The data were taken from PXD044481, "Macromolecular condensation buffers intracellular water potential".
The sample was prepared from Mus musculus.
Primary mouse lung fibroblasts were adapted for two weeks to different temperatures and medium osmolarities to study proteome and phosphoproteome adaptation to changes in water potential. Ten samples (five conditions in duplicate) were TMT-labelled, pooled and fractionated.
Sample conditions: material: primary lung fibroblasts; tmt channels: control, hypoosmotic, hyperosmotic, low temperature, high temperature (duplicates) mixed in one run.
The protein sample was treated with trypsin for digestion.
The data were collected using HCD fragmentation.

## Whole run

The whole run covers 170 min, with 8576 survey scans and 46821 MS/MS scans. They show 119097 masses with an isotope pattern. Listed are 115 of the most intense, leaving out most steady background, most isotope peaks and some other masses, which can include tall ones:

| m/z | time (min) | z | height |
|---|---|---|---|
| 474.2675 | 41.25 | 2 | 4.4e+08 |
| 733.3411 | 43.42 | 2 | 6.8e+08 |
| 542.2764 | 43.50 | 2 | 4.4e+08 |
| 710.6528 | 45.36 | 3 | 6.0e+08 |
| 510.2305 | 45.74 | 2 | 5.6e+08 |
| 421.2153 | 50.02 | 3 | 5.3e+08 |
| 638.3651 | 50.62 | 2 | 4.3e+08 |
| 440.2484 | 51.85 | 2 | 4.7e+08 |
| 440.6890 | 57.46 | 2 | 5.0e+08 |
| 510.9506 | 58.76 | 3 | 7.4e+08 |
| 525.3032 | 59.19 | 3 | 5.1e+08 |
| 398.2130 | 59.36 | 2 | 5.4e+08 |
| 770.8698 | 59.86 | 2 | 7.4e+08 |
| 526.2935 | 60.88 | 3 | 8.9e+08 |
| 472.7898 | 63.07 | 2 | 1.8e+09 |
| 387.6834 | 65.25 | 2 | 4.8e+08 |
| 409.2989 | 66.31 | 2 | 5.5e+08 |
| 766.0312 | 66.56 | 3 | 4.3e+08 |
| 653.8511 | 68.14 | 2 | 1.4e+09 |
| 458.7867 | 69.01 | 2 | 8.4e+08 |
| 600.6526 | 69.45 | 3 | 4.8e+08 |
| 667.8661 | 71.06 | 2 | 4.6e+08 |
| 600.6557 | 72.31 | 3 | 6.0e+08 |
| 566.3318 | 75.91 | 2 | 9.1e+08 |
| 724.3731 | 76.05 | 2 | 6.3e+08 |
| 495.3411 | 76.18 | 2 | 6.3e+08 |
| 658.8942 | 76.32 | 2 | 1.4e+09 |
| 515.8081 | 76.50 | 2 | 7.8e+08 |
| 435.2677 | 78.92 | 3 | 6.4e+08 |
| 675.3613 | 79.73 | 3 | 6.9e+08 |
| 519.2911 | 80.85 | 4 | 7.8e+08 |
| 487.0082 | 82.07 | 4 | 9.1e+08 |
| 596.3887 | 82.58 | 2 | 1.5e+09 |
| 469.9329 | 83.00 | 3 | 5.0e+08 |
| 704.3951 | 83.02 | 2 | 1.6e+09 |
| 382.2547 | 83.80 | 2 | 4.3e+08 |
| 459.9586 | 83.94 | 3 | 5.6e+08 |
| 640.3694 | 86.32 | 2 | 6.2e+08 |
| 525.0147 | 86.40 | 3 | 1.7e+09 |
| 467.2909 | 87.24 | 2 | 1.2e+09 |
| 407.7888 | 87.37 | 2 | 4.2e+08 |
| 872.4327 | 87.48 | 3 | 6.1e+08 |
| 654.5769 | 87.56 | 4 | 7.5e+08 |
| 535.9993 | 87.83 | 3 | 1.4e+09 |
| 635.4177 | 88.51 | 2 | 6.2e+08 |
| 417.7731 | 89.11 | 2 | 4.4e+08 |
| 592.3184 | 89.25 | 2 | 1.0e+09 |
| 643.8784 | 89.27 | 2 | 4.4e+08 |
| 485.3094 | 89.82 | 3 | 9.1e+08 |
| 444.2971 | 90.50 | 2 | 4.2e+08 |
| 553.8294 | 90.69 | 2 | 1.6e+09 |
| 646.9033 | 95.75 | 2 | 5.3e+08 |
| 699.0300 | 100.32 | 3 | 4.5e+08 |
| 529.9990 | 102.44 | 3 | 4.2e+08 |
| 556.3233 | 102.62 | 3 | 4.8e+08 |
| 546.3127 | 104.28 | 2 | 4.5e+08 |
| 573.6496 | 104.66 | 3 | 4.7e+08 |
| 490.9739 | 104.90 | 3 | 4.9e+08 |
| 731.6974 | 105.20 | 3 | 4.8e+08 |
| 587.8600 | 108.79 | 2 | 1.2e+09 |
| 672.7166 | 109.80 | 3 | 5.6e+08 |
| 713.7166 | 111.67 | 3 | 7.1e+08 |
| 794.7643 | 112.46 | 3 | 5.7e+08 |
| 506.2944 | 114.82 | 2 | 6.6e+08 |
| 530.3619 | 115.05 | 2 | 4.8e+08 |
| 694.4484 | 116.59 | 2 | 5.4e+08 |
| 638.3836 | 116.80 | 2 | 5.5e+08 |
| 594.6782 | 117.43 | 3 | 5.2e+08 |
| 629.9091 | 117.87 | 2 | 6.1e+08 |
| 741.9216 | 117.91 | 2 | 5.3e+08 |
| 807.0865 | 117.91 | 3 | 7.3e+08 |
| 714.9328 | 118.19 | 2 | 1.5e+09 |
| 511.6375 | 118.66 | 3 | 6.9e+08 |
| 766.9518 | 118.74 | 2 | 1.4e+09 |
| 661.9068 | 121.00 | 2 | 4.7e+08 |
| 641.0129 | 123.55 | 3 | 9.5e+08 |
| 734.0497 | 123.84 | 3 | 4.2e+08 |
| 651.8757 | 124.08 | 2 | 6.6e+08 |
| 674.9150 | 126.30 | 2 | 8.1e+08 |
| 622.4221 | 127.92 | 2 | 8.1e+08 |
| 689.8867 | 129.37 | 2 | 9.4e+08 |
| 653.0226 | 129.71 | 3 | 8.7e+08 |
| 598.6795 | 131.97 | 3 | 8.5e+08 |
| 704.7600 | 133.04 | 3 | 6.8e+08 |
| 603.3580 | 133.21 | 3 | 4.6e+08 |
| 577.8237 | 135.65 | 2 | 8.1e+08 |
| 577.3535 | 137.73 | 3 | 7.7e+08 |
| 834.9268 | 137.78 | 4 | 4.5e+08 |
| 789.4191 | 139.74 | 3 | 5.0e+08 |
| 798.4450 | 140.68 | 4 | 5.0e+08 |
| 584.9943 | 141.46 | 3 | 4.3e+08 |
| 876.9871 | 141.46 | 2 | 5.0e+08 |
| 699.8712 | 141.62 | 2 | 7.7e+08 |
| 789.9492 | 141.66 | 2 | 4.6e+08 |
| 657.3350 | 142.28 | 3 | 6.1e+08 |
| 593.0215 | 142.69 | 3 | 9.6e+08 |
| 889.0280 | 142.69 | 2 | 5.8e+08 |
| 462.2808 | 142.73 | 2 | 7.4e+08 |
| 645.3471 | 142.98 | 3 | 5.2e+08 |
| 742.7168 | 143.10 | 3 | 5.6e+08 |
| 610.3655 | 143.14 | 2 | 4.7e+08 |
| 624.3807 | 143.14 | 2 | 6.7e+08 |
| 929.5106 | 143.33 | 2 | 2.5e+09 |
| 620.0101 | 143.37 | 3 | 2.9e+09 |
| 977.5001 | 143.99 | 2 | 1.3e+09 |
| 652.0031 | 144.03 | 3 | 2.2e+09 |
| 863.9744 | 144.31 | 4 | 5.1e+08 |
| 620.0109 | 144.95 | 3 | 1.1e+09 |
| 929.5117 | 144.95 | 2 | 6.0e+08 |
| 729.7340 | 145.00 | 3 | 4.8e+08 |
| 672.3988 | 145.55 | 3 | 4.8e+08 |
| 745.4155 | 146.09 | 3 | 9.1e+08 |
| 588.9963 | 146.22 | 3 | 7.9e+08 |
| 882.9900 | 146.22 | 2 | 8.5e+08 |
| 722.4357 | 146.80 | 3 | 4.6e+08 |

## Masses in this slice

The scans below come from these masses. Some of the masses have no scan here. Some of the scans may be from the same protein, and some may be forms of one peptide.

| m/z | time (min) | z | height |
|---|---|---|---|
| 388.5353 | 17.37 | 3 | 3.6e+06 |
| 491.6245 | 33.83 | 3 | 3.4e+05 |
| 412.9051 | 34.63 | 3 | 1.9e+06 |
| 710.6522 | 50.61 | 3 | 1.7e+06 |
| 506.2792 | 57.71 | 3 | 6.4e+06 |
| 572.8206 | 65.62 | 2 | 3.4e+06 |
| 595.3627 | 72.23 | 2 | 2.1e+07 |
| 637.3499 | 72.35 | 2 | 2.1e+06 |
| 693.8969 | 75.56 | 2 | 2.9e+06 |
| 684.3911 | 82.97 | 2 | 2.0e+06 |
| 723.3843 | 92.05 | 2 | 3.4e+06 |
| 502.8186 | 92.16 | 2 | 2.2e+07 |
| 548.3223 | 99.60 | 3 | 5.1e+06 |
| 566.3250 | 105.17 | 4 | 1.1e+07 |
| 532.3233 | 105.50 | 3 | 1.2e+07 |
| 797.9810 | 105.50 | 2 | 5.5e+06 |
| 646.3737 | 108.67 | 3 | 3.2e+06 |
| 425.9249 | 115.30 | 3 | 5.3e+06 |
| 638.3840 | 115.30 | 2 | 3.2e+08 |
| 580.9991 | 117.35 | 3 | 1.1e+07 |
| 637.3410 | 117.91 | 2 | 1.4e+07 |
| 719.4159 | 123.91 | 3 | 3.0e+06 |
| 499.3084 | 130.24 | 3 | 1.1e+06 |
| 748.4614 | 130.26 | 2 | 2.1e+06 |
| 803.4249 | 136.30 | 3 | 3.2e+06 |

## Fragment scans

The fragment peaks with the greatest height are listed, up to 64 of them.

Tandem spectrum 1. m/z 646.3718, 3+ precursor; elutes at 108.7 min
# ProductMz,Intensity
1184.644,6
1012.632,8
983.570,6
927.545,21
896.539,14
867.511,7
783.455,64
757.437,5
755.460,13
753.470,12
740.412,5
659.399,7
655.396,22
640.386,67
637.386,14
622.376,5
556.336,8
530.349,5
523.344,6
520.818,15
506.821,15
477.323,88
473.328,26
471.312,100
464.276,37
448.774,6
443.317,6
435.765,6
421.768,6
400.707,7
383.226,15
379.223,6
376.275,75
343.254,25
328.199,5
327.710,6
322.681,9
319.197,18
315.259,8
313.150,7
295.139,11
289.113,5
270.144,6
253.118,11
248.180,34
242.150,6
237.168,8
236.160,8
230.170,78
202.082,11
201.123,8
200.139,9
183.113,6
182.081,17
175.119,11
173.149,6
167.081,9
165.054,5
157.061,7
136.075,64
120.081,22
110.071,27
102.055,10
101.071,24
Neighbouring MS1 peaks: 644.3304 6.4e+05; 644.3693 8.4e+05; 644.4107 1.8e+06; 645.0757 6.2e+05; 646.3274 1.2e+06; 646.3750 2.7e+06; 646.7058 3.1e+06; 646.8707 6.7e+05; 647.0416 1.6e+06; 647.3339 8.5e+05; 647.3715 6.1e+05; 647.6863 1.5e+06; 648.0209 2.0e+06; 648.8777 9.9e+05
Matched peaks: 376.275 is y1 +K[TMT6plex], 477.323 is y2 +T, 640.386 is y3 +Y, 753.470 is y4 +L, 867.511 is y5 +N, 343.254 is b1 +[TMT6plex]-L, 471.312 is b2 +Q, 655.396 is b4 +PS, 783.455 is b5 +Q, 896.539 is b6 +L, 983.570 is b7 +S, 1184.644 is b9 +SN, 622.376 is y3-H2O, 637.386 is b4-H2O, 315.259 is a1, 443.317 is a2, 755.460 is a5, 183.113 is int(LS-H2O), 201.123 is int(LS), 202.082 is int(SN), 242.150 is int(QL), 289.113 is int(SSN), 295.139 is int(QPS-H2O), 313.150 is int(QPS), 101.071 is immonium Q, 136.075 is immonium Y, 230.170 is cleaved tag
Leading candidate: [TMT6plex]-LQPSQLSSNLYTK[TMT6plex] (99%)
From: Sacsin (Sacs, Q9JLC8)

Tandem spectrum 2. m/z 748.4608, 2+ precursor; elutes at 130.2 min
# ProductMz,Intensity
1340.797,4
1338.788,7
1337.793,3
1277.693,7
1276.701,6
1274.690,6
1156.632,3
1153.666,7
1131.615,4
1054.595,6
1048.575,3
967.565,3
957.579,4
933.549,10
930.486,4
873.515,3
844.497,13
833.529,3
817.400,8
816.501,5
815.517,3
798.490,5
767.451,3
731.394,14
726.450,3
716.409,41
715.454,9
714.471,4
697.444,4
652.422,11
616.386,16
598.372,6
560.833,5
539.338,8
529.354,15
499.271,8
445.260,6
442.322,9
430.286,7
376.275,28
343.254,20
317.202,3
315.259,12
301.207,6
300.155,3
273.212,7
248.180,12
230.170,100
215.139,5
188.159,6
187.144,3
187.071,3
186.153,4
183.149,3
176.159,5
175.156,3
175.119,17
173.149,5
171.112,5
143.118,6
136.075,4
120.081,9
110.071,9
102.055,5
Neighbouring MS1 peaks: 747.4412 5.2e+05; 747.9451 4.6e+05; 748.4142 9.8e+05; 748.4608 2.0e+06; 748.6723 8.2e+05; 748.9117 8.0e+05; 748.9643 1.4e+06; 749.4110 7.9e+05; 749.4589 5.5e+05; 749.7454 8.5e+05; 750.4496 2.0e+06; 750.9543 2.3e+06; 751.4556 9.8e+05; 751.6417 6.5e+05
Matched peaks: 376.275 is y1 +K[TMT6plex], 539.338 is y2 +Y, 652.422 is y3 +L, 767.451 is y4 +D, 967.565 is y6 +SL, 1054.595 is y7 +S, 1153.666 is y8 +V, 343.254 is b1 +[TMT6plex]-I, 442.322 is b2 +V, 529.354 is b3 +S, 616.386 is b4 +S, 844.497 is b6 +LD, 957.579 is b7 +L, 598.372 is b4-H2O, 315.259 is a1, 816.501 is a6, 136.075 is immonium Y, 230.170 is cleaved tag
Leading candidate: [TMT6plex]-IVSSLDLYK[TMT6plex] (99%)
From: Sacsin (Sacs, Q9JLC8)

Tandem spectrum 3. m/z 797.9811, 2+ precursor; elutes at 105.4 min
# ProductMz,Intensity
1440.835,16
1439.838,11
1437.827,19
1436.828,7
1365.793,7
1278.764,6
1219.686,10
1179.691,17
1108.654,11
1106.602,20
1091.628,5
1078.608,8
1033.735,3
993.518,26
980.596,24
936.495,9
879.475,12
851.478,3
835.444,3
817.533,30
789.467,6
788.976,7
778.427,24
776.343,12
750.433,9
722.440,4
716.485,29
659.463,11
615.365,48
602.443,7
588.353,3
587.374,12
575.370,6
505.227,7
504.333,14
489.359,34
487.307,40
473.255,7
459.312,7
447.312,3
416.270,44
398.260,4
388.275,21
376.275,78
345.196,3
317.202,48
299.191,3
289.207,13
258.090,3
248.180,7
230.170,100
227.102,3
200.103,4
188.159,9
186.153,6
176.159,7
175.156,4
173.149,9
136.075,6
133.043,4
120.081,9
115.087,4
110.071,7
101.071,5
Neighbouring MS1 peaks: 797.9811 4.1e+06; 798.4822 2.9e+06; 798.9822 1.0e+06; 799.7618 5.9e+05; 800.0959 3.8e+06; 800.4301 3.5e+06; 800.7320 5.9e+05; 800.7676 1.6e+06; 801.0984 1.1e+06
Matched peaks: 376.275 is y1 +K[TMT6plex], 489.359 is y2 +I, 602.443 is y3 +I, 659.463 is y4 +G, 716.485 is y5 +G, 817.533 is y6 +T, 980.596 is y7 +Y, 1108.654 is y8 +Q, 1179.691 is y9 +A, 1278.764 is y10 +V, 317.202 is b1 +[TMT6plex]-S, 416.270 is b2 +V, 487.307 is b3 +A, 615.365 is b4 +Q, 778.427 is b5 +Y, 879.475 is b6 +T, 936.495 is b7 +G, 993.518 is b8 +G, 1106.602 is b9 +I, 1219.686 is b10 +I, 1091.628 is y8-NH3, 398.260 is b2-H2O, 289.207 is a1, 388.275 is a2, 459.312 is a3, 587.374 is a4, 750.433 is a5, 851.478 is a6, 1078.608 is a9, 788.976 is prec-H2O^2, 789.467 is prec-NH3^2, 200.103 is int(AQ), 101.071 is immonium Q, 136.075 is immonium Y, 230.170 is cleaved tag
Leading candidate: [TMT6plex]-SVAQYTGGIIK[TMT6plex] (99%)
From: Mitochondrial-processing peptidase subunit alpha (Pmpca, Q9DC61)

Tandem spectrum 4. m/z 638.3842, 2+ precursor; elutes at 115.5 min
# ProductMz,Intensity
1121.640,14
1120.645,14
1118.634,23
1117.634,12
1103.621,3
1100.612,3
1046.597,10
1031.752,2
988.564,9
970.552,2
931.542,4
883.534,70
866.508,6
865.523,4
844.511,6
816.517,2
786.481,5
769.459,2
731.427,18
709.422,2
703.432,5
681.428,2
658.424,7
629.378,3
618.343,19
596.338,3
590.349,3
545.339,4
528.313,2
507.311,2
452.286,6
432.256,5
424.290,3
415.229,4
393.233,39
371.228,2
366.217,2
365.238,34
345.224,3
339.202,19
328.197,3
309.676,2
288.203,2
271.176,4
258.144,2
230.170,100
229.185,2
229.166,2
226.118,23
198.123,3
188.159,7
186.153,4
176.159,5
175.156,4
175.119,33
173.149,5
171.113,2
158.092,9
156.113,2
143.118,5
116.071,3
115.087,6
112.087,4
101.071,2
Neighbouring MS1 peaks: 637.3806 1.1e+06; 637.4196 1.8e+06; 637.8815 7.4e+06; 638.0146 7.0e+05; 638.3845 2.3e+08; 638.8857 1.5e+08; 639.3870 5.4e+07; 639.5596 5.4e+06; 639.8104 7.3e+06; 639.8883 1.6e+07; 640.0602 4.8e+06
Matched peaks: 175.119 is y1 +R, 288.203 is y2 +I, 345.224 is y3 +G, 432.256 is y4 +S, 545.339 is y5 +L, 658.424 is y6 +L, 786.481 is y7 +Q, 883.534 is y8 +P, 393.233 is b1 +[TMT6plex]-Y, 618.343 is b3 +PQ, 731.427 is b4 +L, 844.511 is b5 +L, 931.542 is b6 +S, 988.564 is b7 +G, 158.092 is y1-NH3, 271.176 is y2-NH3, 328.197 is y3-NH3, 415.229 is y4-NH3, 528.313 is y5-NH3, 769.459 is y7-NH3, 865.523 is y8-H2O, 866.508 is y8-NH3, 970.552 is b7-H2O, 365.238 is a1, 590.349 is a3, 703.432 is a4, 816.517 is a5, 629.378 is prec-H2O^2, 143.118 is int(GI-CO), 171.113 is int(GI), 198.123 is int(PQ-CO), 226.118 is int(PQ), 258.144 is int(LSG), 339.202 is int(PQL), 371.228 is int(LLSG), 452.286 is int(PQLL), 596.338 is int(PQLLSG), 101.071 is immonium Q, 112.087 is immonium R-NH3, 230.170 is cleaved tag
Leading candidate: [TMT6plex]-YPQLLSGIR (99%)
From: Adenosylhomocysteinase (Ahcy, P50247)

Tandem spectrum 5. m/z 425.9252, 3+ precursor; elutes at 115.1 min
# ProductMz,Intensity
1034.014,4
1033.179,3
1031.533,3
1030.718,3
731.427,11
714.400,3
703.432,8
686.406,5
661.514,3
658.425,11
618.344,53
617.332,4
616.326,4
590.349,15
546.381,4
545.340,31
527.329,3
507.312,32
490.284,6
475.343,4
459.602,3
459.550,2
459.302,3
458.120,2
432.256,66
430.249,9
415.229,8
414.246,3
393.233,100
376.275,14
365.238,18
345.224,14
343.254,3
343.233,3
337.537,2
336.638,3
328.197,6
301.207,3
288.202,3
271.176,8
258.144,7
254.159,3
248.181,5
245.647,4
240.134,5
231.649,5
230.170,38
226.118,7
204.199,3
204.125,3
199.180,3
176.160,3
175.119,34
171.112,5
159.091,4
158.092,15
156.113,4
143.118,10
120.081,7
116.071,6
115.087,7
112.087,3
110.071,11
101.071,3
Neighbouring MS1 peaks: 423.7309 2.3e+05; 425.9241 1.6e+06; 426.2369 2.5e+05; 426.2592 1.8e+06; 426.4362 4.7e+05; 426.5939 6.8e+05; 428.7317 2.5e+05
The same neutral mass as scan 4, at another charge and at about the same time. Shared peaks include that scan's b3, b4, y1, y2, y3, y4, y5 and y6.
Matched peaks: 175.119 is y1 +R, 288.202 is y2 +I, 345.224 is y3 +G, 432.256 is y4 +S, 545.340 is y5 +L, 658.425 is y6 +L, 393.233 is b1 +[TMT6plex]-Y, 490.284 is b2 +P, 618.344 is b3 +Q, 731.427 is b4 +L, 158.092 is y1-NH3, 271.176 is y2-NH3, 328.197 is y3-NH3, 414.246 is y4-H2O, 415.229 is y4-NH3, 527.329 is y5-H2O, 714.400 is b4-NH3, 365.238 is a1, 590.349 is a3, 703.432 is a4, 143.118 is int(GI-CO), 171.112 is int(GI), 226.118 is int(PQ), 240.134 is int(LSG-H2O), 258.144 is int(LSG), 101.071 is immonium Q, 112.087 is immonium R-NH3, 230.170 is cleaved tag
Leading candidate: [TMT6plex]-YPQLLSGIR (99%)
From: Adenosylhomocysteinase (Ahcy, P50247)

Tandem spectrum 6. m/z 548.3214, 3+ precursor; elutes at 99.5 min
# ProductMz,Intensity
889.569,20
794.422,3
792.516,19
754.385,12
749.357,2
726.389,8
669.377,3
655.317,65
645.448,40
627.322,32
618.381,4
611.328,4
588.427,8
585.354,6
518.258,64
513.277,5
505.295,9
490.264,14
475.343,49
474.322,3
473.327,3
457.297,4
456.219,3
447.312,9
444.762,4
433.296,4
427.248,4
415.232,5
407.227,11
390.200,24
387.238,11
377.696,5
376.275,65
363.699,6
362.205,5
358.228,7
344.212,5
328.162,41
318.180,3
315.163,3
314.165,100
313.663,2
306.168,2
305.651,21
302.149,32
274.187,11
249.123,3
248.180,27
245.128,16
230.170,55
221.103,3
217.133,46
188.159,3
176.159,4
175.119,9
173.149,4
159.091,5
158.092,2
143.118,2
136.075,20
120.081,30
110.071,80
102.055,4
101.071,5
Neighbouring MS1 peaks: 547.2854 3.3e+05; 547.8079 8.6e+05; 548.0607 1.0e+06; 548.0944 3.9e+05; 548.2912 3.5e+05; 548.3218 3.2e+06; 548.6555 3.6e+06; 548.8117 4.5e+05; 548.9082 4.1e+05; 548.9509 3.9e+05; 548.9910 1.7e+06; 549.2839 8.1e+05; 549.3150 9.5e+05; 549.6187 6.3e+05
Matched peaks: 376.275 is y1 +K[TMT6plex], 475.343 is y2 +V, 588.427 is y3 +I, 645.448 is y4 +G, 792.516 is y5 +F, 889.569 is y6 +P, 390.200 is b1 +[TMT6plex]-C[Carbamidomethyl], 518.258 is b2 +Q, 655.317 is b3 +H, 328.162 is b3^2, 754.385 is b4 +V, 377.696 is b4^2, 362.205 is a1, 490.264 is a2, 627.322 is a3, 726.389 is a4, 217.133 is int(PF-CO), 245.128 is int(PF), 302.149 is int(PFG), 318.180 is int(FGI), 415.232 is int(PFGI), 101.071 is immonium Q, 110.071 is immonium H, 120.081 is immonium F, 230.170 is cleaved tag
Leading candidate: [TMT6plex]-C[Carbamidomethyl]QHVPFGIVK[TMT6plex] (99%)
From: Probable arginine--tRNA ligase, mitochondrial (Rars2, Q3U186)

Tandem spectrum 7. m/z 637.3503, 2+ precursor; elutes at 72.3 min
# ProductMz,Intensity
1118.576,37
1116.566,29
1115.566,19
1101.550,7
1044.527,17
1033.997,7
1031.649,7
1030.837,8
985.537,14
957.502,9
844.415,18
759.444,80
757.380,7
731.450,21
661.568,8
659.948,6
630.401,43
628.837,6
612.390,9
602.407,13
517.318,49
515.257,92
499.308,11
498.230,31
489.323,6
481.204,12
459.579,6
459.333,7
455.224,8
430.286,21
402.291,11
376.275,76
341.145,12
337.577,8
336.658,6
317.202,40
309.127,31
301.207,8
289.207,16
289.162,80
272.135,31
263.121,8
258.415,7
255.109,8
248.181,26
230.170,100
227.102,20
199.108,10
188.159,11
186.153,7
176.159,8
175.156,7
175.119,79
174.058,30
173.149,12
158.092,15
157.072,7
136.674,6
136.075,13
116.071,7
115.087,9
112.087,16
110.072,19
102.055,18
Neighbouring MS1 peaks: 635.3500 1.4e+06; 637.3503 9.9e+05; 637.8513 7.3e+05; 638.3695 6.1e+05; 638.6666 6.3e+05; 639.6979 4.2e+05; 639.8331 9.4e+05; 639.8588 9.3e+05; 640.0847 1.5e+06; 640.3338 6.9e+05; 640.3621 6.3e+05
Matched peaks: 175.119 is y1 +R, 289.162 is y2 +N, 515.257 is y4 +PE, 757.380 is y6 +LE, 844.415 is y7 +S, 957.502 is y8 +L, 317.202 is b1 +[TMT6plex]-S, 430.286 is b2 +L, 517.318 is b3 +S, 630.401 is b4 +L, 759.444 is b5 +E, 985.537 is b7 +PE, 158.092 is y1-NH3, 272.135 is y2-NH3, 498.230 is y4-NH3, 499.308 is b3-H2O, 612.390 is b4-H2O, 289.207 is a1, 402.291 is a2, 489.323 is a3, 602.407 is a4, 731.450 is a5, 628.837 is prec-NH3^2, 199.108 is int(EP-CO), 227.102 is int(EP), 341.145 is int(PEN), 102.055 is immonium E, 112.087 is immonium R-NH3, 230.170 is cleaved tag
Leading candidate: [TMT6plex]-SLSLEPENR (99%)
From: CST complex subunit TEN1 (Ten1, Q9D7K2)

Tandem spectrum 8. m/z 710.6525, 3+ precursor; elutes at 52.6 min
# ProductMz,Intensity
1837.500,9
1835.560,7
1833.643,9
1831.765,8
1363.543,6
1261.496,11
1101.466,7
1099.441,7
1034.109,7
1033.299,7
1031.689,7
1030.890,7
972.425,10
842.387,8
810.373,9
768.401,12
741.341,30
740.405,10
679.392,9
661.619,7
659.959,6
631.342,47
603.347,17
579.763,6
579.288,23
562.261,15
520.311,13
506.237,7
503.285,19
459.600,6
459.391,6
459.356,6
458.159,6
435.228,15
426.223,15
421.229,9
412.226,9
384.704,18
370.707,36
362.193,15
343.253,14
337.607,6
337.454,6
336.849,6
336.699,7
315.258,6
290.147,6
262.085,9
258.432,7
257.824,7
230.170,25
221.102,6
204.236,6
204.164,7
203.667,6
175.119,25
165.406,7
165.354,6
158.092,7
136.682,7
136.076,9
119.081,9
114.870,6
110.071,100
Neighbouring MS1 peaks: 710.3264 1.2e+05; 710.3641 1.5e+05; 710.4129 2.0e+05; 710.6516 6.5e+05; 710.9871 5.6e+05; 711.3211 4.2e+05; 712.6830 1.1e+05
Matched peaks: -
Leading candidate: none found

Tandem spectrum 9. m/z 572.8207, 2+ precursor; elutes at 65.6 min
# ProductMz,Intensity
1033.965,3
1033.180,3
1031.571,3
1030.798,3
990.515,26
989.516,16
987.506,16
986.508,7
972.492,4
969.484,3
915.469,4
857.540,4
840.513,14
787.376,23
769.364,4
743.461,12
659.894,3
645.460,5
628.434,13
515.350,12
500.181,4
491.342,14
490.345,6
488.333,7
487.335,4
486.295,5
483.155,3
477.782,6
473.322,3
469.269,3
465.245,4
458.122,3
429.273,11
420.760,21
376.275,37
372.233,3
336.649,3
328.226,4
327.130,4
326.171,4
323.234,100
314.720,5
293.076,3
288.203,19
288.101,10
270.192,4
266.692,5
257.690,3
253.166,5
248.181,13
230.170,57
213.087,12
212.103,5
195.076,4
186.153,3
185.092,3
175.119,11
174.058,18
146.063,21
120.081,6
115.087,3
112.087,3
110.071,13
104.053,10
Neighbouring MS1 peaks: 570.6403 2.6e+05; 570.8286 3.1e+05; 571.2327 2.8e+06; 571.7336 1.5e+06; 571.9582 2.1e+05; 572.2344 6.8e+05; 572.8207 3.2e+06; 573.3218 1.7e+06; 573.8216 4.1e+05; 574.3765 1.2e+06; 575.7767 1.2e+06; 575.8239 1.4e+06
Matched peaks: 376.275 is y1 +K[TMT6plex], 645.460 is y3 +LR, 857.540 is y5 +PD, 429.273 is y5^2, 486.295 is y6^2 +N, 174.058 is b1 +[Acetyl]-M, 288.101 is b2 +N, 500.181 is b4 +PD, 769.364 is b6 +LR, 515.350 is y2-NH3, 628.434 is y3-NH3, 743.461 is y4-NH3, 372.233 is y4-NH3^2, 840.513 is y5-NH3, 420.760 is y5-NH3^2, 477.782 is y6-NH3^2, 483.155 is b4-NH3, 146.063 is a1, 326.171 is int(PDL), 327.130 is int(NPD), 104.053 is immonium M, 112.087 is immonium R-NH3, 230.170 is cleaved tag
Leading candidate: [Acetyl]-MNPDLRK[TMT6plex] (95%)
From: Peroxisomal acyl-coenzyme A oxidase 1 (Acox1, Q9R0H0)

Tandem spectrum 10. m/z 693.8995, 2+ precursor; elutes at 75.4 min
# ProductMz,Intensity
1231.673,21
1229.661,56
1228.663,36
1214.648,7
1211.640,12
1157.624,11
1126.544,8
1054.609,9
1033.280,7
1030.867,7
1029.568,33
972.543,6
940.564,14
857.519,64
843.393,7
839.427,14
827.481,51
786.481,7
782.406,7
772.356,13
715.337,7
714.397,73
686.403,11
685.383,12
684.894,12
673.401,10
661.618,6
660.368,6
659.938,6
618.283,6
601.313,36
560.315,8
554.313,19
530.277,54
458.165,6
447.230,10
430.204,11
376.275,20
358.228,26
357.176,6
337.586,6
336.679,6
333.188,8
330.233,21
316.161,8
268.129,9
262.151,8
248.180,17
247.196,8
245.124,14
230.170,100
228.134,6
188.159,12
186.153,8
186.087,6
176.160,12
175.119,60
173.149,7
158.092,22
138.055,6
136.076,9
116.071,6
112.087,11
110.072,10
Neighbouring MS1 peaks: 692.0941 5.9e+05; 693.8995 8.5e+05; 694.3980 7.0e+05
Matched peaks: 175.119 is y1 +R, 262.151 is y2 +S, 333.188 is y3 +A, 447.230 is y4 +N, 560.315 is y5 +I, 673.401 is y6 +I, 786.481 is y7 +I, 857.519 is y8 +A, 972.543 is y9 +D, 1029.568 is y10 +G, 358.228 is b1 +[TMT6plex]-Q, 530.277 is b3 +GD, 601.313 is b4 +A, 714.397 is b5 +I, 827.481 is b6 +I, 940.564 is b7 +I, 1054.609 is b8 +N, 158.092 is y1-NH3, 245.124 is y2-NH3, 316.161 is y3-NH3, 430.204 is y4-NH3, 330.233 is a1, 686.403 is a5, 684.894 is prec-H2O^2, 685.383 is prec-NH3^2, 186.087 is int(NA), 228.134 is int(IN), 357.176 is int(GDAI), 112.087 is immonium R-NH3, 230.170 is cleaved tag
Leading candidate: [TMT6plex]-QGDAIIINASR (99%)
From: Probable imidazolonepropionase (Amdhd1, Q9DBA8)

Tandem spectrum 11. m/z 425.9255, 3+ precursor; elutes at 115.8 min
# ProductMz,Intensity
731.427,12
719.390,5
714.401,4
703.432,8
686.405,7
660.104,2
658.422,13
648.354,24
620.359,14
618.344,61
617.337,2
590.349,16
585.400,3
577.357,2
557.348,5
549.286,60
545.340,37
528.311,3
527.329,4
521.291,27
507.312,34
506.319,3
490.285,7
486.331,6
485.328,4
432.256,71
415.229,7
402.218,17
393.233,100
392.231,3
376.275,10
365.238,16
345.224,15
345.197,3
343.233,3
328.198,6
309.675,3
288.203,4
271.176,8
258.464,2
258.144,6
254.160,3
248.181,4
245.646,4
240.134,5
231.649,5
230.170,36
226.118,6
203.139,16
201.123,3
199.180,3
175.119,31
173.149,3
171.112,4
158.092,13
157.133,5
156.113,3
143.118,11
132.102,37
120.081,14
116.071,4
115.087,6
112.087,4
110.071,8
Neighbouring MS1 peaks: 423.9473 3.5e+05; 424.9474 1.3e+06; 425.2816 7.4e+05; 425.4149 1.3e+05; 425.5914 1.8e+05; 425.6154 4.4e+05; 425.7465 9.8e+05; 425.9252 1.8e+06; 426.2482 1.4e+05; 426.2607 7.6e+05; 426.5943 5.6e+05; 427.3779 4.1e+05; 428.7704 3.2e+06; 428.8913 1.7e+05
Same neutral mass as scan 4, at another charge and at about the same time. Shared peaks include scan 4's b3, b4, y1, y2, y3, y4, y5 and y6.
Matched peaks: 175.119 is y1 +R, 288.203 is y2 +I, 345.224 is y3 +G, 432.256 is y4 +S, 545.340 is y5 +L, 658.422 is y6 +L, 393.233 is b1 +[TMT6plex]-Y, 490.285 is b2 +P, 618.344 is b3 +Q, 731.427 is b4 +L, 158.092 is y1-NH3, 271.176 is y2-NH3, 328.198 is y3-NH3, 415.229 is y4-NH3, 527.329 is y5-H2O, 528.311 is y5-NH3, 714.401 is b4-NH3, 365.238 is a1, 590.349 is a3, 703.432 is a4, 143.118 is int(GI-CO), 171.112 is int(GI), 201.123 is int(LS), 226.118 is int(PQ), 240.134 is int(LSG-H2O), 258.144 is int(LSG), 112.087 is immonium R-NH3, 230.170 is cleaved tag
Leading candidate: [TMT6plex]-YPQLLSGIR (99%)
From: Adenosylhomocysteinase (Ahcy, P50247)

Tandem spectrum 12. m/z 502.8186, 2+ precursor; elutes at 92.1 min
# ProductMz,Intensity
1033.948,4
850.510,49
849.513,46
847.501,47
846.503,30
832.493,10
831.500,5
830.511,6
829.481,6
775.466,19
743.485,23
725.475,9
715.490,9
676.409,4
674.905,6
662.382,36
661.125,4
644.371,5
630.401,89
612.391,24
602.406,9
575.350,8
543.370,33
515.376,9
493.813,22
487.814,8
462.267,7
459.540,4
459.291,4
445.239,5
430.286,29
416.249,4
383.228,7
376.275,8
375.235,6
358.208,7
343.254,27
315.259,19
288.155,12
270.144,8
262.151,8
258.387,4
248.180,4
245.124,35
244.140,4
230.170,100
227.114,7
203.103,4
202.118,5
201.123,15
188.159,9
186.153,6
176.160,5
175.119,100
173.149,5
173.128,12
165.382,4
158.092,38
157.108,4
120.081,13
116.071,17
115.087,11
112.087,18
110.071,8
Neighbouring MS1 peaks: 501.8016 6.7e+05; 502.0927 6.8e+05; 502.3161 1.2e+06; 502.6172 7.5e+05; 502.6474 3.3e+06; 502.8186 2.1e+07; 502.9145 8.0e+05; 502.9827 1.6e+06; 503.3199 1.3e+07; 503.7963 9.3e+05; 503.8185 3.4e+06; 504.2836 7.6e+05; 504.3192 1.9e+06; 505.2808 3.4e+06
Matched peaks: 175.119 is y1 +R, 262.151 is y2 +S, 375.235 is y3 +L, 462.267 is y4 +S, 575.350 is y5 +L, 662.382 is y6 +S, 343.254 is b1 +[TMT6plex]-L, 430.286 is b2 +S, 543.370 is b3 +L, 630.401 is b4 +S, 743.485 is b5 +L, 830.511 is b6 +S, 157.108 is y1-H2O, 158.092 is y1-NH3, 244.140 is y2-H2O, 245.124 is y2-NH3, 358.208 is y3-NH3, 445.239 is y4-NH3, 644.371 is y6-H2O, 612.391 is b4-H2O, 725.475 is b5-H2O, 315.259 is a1, 515.376 is a3, 602.406 is a4, 715.490 is a5, 493.813 is prec-H2O^2, 173.128 is int(SL-CO), 201.123 is int(SL), 270.144 is int(SLS-H2O), 288.155 is int(SLS), 112.087 is immonium R-NH3, 230.170 is cleaved tag
Leading candidate: [TMT6plex]-LSLSLSR (50%); [TMT6plex]-ISLSLSR (50%)
I/L variants: identical fragment masses.
From: Transmembrane protein 132A (Tmem132a, Q922P8) (or a close relative)

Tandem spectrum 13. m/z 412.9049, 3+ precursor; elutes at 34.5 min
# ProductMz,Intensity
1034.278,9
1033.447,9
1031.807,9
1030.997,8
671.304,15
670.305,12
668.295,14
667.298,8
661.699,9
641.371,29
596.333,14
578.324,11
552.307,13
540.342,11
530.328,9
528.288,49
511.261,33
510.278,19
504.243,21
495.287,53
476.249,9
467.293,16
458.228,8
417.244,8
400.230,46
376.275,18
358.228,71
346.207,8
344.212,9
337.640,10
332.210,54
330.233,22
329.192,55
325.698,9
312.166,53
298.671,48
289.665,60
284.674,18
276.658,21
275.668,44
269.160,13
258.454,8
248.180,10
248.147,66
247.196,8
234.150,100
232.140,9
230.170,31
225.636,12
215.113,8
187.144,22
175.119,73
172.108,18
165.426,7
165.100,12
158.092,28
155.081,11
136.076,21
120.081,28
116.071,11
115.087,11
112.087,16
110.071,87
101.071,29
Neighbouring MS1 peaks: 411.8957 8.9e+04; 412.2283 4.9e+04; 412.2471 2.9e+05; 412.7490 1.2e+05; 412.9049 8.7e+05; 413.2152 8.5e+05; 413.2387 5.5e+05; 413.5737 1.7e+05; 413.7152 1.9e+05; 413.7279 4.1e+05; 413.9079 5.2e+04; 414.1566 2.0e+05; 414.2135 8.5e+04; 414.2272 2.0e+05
Matched peaks: 175.119 is y1 +R, 232.140 is y2 +G, 329.192 is y3 +P, 165.100 is y3^2, 400.230 is y4 +A, 528.288 is y5 +Q, 641.371 is y6 +L, 358.228 is b1 +[TMT6plex]-Q, 495.287 is b2 +H, 248.147 is b2^2, 596.333 is b3 +T, 298.671 is b3^2, 158.092 is y1-NH3, 215.113 is y2-NH3, 312.166 is y3-NH3, 511.261 is y5-NH3, 578.324 is b3-H2O, 289.665 is b3-H2O^2, 346.207 is b4-H2O^2, 330.233 is a1, 467.293 is a2, 155.081 is int(PG), 101.071 is immonium Q, 110.071 is immonium H, 112.087 is immonium R-NH3, 230.170 is cleaved tag
Leading candidate: [TMT6plex]-QHTLQAPGR (99%)
From: Heat shock 70 kDa protein 14 (Hspa14, Q99M31)

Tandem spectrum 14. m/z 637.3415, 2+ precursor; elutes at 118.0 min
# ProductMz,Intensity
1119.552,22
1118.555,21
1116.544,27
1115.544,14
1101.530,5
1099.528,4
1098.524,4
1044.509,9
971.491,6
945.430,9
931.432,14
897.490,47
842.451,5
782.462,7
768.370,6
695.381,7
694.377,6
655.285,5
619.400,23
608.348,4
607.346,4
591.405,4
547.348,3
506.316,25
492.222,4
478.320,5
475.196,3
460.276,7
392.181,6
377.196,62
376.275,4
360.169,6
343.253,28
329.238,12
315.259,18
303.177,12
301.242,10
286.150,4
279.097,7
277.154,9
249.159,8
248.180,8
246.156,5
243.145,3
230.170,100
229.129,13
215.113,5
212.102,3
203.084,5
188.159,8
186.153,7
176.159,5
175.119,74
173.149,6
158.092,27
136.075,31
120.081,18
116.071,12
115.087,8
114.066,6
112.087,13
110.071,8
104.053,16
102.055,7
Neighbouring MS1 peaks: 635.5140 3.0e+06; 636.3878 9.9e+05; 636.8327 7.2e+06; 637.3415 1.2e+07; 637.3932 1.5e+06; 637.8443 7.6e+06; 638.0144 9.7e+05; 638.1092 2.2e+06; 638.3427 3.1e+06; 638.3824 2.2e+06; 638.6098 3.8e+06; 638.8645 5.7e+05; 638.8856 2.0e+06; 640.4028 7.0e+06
Matched peaks: 175.119 is y1 +R, 246.156 is y2 +A, 377.196 is y3 +M, 492.222 is y4 +D, 655.285 is y5 +Y, 768.370 is y6 +L, 931.432 is y7 +Y, 343.253 is b1 +[TMT6plex]-L, 506.316 is b2 +Y, 619.400 is b3 +L, 782.462 is b4 +Y, 897.490 is b5 +D, 158.092 is y1-NH3, 229.129 is y2-NH3, 360.169 is y3-NH3, 475.196 is y4-NH3, 315.259 is a1, 478.320 is a2, 591.405 is a3, 203.084 is int(MA), 249.159 is int(YL-CO), 277.154 is int(YL), 279.097 is int(YD), 392.181 is int(LYD), 104.053 is immonium M, 112.087 is immonium R-NH3, 136.075 is immonium Y, 230.170 is cleaved tag
Leading candidate: [TMT6plex]-LYLYDMAR (99%)
From: CST complex subunit TEN1 (Ten1, Q9D7K2)

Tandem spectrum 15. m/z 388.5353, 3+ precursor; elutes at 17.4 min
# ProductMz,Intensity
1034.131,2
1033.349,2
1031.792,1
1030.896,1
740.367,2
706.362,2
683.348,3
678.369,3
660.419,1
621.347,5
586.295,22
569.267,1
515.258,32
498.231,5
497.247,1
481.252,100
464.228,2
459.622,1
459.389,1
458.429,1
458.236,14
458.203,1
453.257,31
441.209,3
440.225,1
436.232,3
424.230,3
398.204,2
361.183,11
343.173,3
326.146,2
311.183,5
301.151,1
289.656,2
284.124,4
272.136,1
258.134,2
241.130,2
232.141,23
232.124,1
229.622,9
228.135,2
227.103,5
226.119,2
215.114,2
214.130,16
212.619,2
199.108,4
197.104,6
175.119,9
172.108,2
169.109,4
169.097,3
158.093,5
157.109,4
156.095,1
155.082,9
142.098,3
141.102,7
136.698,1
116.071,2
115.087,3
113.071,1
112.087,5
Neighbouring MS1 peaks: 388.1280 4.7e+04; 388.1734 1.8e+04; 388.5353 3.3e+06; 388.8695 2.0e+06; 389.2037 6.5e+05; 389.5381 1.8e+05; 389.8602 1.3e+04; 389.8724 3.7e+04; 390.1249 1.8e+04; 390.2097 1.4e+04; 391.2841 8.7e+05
Matched peaks: -
Leading candidate: unknown

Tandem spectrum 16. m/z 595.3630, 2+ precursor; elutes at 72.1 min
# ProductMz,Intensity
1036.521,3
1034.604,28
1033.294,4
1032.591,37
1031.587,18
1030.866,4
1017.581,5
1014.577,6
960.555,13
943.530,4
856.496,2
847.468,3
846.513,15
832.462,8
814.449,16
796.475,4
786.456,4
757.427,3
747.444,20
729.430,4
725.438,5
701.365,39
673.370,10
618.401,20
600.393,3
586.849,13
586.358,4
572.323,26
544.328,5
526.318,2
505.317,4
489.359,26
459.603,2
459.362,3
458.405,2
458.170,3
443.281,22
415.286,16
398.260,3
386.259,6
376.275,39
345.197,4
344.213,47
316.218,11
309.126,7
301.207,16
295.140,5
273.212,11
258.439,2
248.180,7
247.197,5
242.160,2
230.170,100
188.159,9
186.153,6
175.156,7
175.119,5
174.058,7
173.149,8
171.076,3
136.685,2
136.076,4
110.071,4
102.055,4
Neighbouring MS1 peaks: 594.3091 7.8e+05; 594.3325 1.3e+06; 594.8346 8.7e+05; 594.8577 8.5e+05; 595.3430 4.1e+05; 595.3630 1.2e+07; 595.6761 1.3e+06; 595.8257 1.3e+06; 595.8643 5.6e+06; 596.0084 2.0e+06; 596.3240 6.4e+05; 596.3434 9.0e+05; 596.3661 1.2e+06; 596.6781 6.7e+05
Matched peaks: -
Leading candidate: not identified

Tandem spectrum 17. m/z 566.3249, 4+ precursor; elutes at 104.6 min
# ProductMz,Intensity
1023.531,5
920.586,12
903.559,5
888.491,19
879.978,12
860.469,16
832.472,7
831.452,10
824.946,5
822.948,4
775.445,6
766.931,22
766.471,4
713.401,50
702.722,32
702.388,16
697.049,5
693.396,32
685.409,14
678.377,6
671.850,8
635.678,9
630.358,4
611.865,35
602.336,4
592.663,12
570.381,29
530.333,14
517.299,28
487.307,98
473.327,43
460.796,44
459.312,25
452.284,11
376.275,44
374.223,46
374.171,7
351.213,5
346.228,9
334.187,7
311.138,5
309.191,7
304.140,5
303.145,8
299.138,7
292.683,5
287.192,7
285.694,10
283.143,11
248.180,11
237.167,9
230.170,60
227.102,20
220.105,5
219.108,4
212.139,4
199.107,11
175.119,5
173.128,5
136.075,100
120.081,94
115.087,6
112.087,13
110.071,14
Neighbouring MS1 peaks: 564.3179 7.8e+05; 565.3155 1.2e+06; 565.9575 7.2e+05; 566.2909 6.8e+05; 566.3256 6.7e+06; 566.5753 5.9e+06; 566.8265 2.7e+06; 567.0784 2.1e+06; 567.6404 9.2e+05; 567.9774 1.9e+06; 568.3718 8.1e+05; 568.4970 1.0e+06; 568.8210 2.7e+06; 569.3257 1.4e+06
Matched peaks: 376.275 is y1 +K[TMT6plex], 473.327 is y2 +P, 237.167 is y2^2, 570.381 is y3 +P, 285.694 is y3^2, 920.586 is y6 +PPR, 460.796 is y6^2, 775.445 is y10^2, 517.299 is y10^3, 888.491 is y12^2 +PE, 592.663 is y12^3, 630.358 is y13^3 +L, 287.192 is b1 +[TMT6plex]-G, 374.223 is b2 +S, 487.307 is b3 +L, 713.401 is b5 +PE, 860.469 is b6 +F, 1023.531 is b7 +Y, 671.850 is b9^2 +YR, 903.559 is y6-NH3, 452.284 is y6-NH3^2, 530.333 is y7-NH3^2, 611.865 is y8-NH3^2, 693.396 is y9-NH3^2, 766.931 is y10-NH3^2, 831.452 is y11-NH3^2, 879.978 is y12-NH3^2, 346.228 is a2, 459.312 is a3, 685.409 is a5, 832.472 is a6, 199.107 is int(PE-CO), 227.102 is int(PE), 283.143 is int(FY-CO), 311.138 is int(FY), 351.213 is int(RPP), 374.171 is int(PEF), 112.087 is immonium R-NH3, 120.081 is immonium F, 136.075 is immonium Y, 230.170 is cleaved tag
Leading candidate: [TMT6plex]-GSLPEFYYRPPRPPK[TMT6plex] (99%)
From: Cyclin-dependent kinase inhibitor 1B (Cdkn1b, P46414)

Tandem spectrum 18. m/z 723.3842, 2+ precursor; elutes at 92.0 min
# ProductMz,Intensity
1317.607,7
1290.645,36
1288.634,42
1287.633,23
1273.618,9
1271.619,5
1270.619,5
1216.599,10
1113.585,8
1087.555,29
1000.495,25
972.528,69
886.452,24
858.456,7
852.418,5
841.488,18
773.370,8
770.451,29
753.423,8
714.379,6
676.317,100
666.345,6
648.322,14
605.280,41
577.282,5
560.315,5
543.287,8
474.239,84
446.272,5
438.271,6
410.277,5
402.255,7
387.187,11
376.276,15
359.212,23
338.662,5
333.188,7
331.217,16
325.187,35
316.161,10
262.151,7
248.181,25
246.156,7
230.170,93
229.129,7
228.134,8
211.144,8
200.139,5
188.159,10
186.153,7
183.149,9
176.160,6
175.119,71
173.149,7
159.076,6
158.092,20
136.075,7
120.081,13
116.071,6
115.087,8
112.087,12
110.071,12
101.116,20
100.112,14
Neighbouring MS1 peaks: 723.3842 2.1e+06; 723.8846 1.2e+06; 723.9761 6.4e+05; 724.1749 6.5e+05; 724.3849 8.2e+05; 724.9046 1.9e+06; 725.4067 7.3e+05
Matched peaks: 175.119 is y1 +R, 246.156 is y2 +A, 333.188 is y3 +S, 446.272 is y4 +L, 560.315 is y5 +N, 770.451 is y7 +PL, 841.488 is y8 +A, 972.528 is y9 +M, 1087.555 is y10 +D, 359.212 is b1 +[TMT6plex]-E, 474.239 is b2 +D, 605.280 is b3 +M, 676.317 is b4 +A, 773.370 is b5 +P, 886.452 is b6 +L, 1000.495 is b7 +N, 1113.585 is b8 +L, 158.092 is y1-NH3, 229.129 is y2-NH3, 316.161 is y3-NH3, 543.287 is y5-NH3, 753.423 is y7-NH3, 331.217 is a1, 577.282 is a3, 648.322 is a4, 858.456 is a6, 714.379 is prec-H2O^2, 159.076 is int(SA), 183.149 is int(PL-CO), 200.139 is int(LN-CO), 211.144 is int(PL), 228.134 is int(LN), 325.187 is int(PLN), 438.271 is int(PLNL), 112.087 is immonium R-NH3, 230.170 is cleaved tag
Leading candidate: [TMT6plex]-EDMAPLNLSAR (99%)
From: Protein Wiz (Wiz, O88286)

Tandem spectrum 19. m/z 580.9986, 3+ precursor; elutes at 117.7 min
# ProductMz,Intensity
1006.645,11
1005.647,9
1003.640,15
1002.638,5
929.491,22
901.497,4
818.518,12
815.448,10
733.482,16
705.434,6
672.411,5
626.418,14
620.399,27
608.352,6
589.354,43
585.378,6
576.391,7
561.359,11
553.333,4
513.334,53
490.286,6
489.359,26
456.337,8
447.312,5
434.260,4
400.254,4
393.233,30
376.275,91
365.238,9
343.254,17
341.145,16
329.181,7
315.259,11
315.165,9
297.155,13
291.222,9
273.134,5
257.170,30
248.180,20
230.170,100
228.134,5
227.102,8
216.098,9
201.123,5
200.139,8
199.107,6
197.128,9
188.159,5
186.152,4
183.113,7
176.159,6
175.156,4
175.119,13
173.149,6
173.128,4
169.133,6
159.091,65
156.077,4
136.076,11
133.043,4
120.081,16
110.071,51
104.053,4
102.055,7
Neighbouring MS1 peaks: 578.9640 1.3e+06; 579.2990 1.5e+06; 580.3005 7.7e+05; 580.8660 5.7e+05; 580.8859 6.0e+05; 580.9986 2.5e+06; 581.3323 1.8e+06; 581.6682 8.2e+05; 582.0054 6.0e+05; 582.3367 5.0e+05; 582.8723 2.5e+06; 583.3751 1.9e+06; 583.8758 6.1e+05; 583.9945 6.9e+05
Matched peaks: 376.275 is y1 +K[TMT6plex], 513.334 is y2 +H, 257.170 is y2^2, 626.418 is y3 +L, 393.233 is b1 +[TMT6plex]-Y, 490.286 is b2 +P, 589.354 is b3 +V, 815.448 is b5 +PE, 929.491 is b6 +N, 365.238 is a1, 561.359 is a3, 901.497 is a6, 169.133 is int(PV-CO), 197.128 is int(PV), 199.107 is int(PE-CO), 227.102 is int(PE), 341.145 is int(PEN), 102.055 is immonium E, 110.071 is immonium H, 136.076 is immonium Y, 159.091 is immonium W, 230.170 is cleaved tag
Leading candidate: [TMT6plex]-YPVPENWLHK[TMT6plex] (99%)
From: Flap endonuclease 1 (Fen1, P39749)

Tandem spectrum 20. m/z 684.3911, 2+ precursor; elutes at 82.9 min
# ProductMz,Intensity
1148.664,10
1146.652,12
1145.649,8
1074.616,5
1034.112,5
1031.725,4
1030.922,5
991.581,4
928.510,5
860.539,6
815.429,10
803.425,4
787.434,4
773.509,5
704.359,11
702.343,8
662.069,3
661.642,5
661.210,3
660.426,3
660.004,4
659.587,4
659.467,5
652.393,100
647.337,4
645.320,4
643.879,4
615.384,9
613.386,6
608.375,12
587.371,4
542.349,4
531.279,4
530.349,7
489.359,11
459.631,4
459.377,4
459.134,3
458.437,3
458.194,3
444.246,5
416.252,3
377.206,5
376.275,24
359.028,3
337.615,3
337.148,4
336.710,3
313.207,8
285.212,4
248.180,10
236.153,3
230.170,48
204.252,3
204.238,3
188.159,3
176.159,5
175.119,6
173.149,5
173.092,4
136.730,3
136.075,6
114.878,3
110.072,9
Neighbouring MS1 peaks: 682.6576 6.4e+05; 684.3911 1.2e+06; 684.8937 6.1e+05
Matched peaks: 376.275 is y1 +K[TMT6plex], 489.359 is y2 +L, 659.467 is y4 +GI, 773.509 is y5 +N, 860.539 is y6 +S, 991.581 is y7 +M, 377.206 is b1 +[TMT6plex]-M[Oxidation], 444.246 is b2-CH4SO, 531.279 is b3-CH4SO, 645.320 is b4-CH4SO, 702.343 is b5-CH4SO, 815.429 is b6-CH4SO, 928.510 is b7-CH4SO, 652.393 is prec-CH4SO^2, 230.170 is cleaved tag
Leading candidate: [TMT6plex]-M[Oxidation]MSNGILK[TMT6plex] (90%)
From: Adenosylhomocysteinase (Ahcy, P50247)

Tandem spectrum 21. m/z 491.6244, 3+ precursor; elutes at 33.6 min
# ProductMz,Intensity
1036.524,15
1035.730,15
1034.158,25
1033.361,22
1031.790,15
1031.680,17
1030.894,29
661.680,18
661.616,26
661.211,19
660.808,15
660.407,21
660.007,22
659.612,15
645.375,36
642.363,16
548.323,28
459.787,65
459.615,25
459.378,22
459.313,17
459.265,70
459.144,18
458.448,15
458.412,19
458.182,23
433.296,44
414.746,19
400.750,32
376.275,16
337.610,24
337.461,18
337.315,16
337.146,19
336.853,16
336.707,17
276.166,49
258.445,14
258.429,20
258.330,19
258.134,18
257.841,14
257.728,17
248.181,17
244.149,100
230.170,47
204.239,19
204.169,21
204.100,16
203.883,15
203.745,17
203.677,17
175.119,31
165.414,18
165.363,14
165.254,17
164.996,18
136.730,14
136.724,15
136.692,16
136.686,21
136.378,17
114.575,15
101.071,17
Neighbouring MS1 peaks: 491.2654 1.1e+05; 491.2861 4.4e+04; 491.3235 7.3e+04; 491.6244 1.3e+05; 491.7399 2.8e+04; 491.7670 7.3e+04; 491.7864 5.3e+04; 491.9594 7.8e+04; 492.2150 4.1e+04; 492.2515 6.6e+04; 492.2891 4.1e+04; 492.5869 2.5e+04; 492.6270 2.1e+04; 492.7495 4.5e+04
Matched peaks: 376.275 is y1 +K[TMT6plex], 433.296 is y2 +G, 548.323 is y3 +D, 645.375 is y4 +P, 414.746 is b6^2, 101.071 is immonium Q, 230.170 is cleaved tag
Leading candidate: [TMT6plex]-RAAATQPDGK[TMT6plex] (65%); something else (35%)
From: Staphylococcal nuclease domain-containing protein 1 (Snd1, Q78PY7), if the peptide is right

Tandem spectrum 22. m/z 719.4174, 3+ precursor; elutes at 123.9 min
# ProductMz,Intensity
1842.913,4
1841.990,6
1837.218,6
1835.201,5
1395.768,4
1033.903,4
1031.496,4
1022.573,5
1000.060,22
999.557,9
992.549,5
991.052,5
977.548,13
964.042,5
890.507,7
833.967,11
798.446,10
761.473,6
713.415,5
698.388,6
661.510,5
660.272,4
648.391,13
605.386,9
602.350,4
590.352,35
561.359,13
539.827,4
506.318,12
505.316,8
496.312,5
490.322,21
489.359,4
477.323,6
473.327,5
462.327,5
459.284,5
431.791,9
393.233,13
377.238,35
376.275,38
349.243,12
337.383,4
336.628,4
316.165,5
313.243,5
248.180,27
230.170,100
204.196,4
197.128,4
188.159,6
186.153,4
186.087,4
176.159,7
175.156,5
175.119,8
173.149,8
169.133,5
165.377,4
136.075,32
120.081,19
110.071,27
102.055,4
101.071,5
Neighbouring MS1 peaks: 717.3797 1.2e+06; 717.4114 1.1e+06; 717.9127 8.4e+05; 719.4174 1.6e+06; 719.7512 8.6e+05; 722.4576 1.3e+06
Matched peaks: 376.275 is y1 +K[TMT6plex], 505.316 is y2 +E, 431.791 is y3^2 +K[TMT6plex], 496.312 is y4^2 +E, 539.827 is y5^2 +S, 590.352 is y6^2 +T, 1395.768 is y8 +TD, 698.388 is y8^2, 798.446 is y10^2 +SL, 833.967 is y11^2 +A, 890.507 is y12^2 +L, 377.238 is b1 +[TMT6plex]-F, 490.322 is b2 +L, 561.359 is b3 +A, 648.391 is b4 +S, 761.473 is b5 +L, 977.548 is b7 +TD, 349.243 is a1, 462.327 is a2, 713.415 is prec-H2O^3, 102.055 is immonium E, 120.081 is immonium F, 230.170 is cleaved tag
Leading candidate: [TMT6plex]-FLASLTDTSEK[TMT6plex]EK[TMT6plex] (99%)
From: Sacsin (Sacs, Q9JLC8)

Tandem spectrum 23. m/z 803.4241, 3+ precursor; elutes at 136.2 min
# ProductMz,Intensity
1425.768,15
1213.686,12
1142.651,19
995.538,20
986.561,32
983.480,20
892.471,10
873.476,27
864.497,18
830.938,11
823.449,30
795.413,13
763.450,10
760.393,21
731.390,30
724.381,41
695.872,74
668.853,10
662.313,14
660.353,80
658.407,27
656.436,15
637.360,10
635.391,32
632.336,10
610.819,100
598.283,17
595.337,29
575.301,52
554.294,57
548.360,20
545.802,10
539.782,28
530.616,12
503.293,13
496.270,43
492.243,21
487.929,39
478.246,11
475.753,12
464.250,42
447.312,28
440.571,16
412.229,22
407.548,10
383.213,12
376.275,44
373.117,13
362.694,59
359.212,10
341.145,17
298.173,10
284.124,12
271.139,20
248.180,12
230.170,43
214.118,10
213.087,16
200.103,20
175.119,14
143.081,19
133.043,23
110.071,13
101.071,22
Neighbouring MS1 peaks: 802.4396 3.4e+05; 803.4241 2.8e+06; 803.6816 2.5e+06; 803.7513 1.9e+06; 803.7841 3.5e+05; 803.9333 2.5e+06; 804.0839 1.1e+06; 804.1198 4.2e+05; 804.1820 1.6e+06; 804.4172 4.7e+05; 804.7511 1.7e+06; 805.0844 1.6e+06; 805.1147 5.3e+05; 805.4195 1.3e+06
Matched peaks: 175.119 is y1 +R, 503.293 is y4 +LSQ, 632.336 is y5 +E, 760.393 is y6 +Q, 873.476 is y7 +I, 986.561 is y8 +I, 1142.651 is y10 +GV, 1213.686 is y11 +A, 1425.768 is y13 +PD, 359.212 is b1 +[TMT6plex]-E, 496.270 is b2 +H, 595.337 is b3 +V, 298.173 is b3^2, 724.381 is b4 +E, 362.694 is b4^2, 823.449 is b5 +V, 412.229 is b5^2, 983.480 is b6 +C[Carbamidomethyl], 492.243 is b6^2, 598.283 is b8^2 +PD, 662.313 is b10^2 +AG, 284.124 is int(PDA), 341.145 is int(PDAG), 373.117 is int(C[Carbamidomethyl]PD), 101.071 is immonium Q, 110.071 is immonium H, 133.043 is immonium C(cam), 230.170 is cleaved tag
Leading candidate: [TMT6plex]-EHVEVC[Carbamidomethyl]PDAGVIIQELSQR (90%)
From: Protein arginine methyltransferase NDUFAF7, mitochondrial (Ndufaf7, Q9CWG8)

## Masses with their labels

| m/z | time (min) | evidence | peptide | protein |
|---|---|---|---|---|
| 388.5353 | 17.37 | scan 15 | no label | - |
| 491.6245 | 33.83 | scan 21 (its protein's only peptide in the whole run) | [TMT6plex]-RAAATQPDGK[TMT6plex] (uncertain) | Snd1, if the peptide is right (rests on one peptide) |
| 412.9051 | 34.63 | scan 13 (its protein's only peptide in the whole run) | [TMT6plex]-QHTLQAPGR | Hspa14 (rests on one peptide) |
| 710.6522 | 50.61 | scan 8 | no label | - |
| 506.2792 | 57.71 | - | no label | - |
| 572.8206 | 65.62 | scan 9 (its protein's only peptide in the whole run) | [Acetyl]-MNPDLRK[TMT6plex] | Acox1 (rests on one peptide) |
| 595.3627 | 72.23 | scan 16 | no label | - |
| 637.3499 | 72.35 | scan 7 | [TMT6plex]-SLSLEPENR | Ten1 |
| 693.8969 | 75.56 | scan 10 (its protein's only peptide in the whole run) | [TMT6plex]-QGDAIIINASR | Amdhd1 (rests on one peptide) |
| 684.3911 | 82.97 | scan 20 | [TMT6plex]-M[Oxidation]MSNGILK[TMT6plex] | Ahcy |
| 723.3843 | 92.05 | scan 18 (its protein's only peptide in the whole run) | [TMT6plex]-EDMAPLNLSAR | Wiz (rests on one peptide) |
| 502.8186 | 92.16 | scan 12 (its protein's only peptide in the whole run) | [TMT6plex]-LSLSLSR (I or L uncertain) | Tmem132a (or a close relative) (rests on one peptide) |
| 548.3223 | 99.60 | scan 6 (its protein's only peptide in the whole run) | [TMT6plex]-C[Carbamidomethyl]QHVPFGIVK[TMT6plex] | Rars2 (rests on one peptide) |
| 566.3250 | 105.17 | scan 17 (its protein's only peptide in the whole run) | [TMT6plex]-GSLPEFYYRPPRPPK[TMT6plex] | Cdkn1b (rests on one peptide) |
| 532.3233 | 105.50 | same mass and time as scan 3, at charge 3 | [TMT6plex]-SVAQYTGGIIK[TMT6plex] | Pmpca |
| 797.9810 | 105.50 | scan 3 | [TMT6plex]-SVAQYTGGIIK[TMT6plex] | Pmpca |
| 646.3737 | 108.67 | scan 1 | [TMT6plex]-LQPSQLSSNLYTK[TMT6plex] | Sacs |
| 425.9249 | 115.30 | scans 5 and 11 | [TMT6plex]-YPQLLSGIR | Ahcy |
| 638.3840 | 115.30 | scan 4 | [TMT6plex]-YPQLLSGIR | Ahcy |
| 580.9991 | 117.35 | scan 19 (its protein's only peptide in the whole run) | [TMT6plex]-YPVPENWLHK[TMT6plex] | Fen1 (rests on one peptide) |
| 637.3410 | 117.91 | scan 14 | [TMT6plex]-LYLYDMAR | Ten1 |
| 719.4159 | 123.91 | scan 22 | [TMT6plex]-FLASLTDTSEK[TMT6plex]EK[TMT6plex] | Sacs |
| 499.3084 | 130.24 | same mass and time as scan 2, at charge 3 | [TMT6plex]-IVSSLDLYK[TMT6plex] | Sacs |
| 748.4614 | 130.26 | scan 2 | [TMT6plex]-IVSSLDLYK[TMT6plex] | Sacs |
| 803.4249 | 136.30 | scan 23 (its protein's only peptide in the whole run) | [TMT6plex]-EHVEVC[Carbamidomethyl]PDAGVIIQELSQR | Ndufaf7 (rests on one peptide) |

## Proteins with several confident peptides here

- Scans 1, 2 and 22: 3 peptides of Sacsin (Sacs, Q9JLC8). These scans cover residues 277-289, 908-920 and 4238-4246 of its 4582 residues.
- Scans 4, 5, 11 and 20: 2 peptides of Adenosylhomocysteinase (Ahcy, P50247). These scans cover residues 143-151 and 167-174 of its 432 residues.
- Scans 7 and 14: 2 peptides of CST complex subunit TEN1 (Ten1, Q9D7K2). These scans cover residues 31-38 and 142-150 of its 161 residues.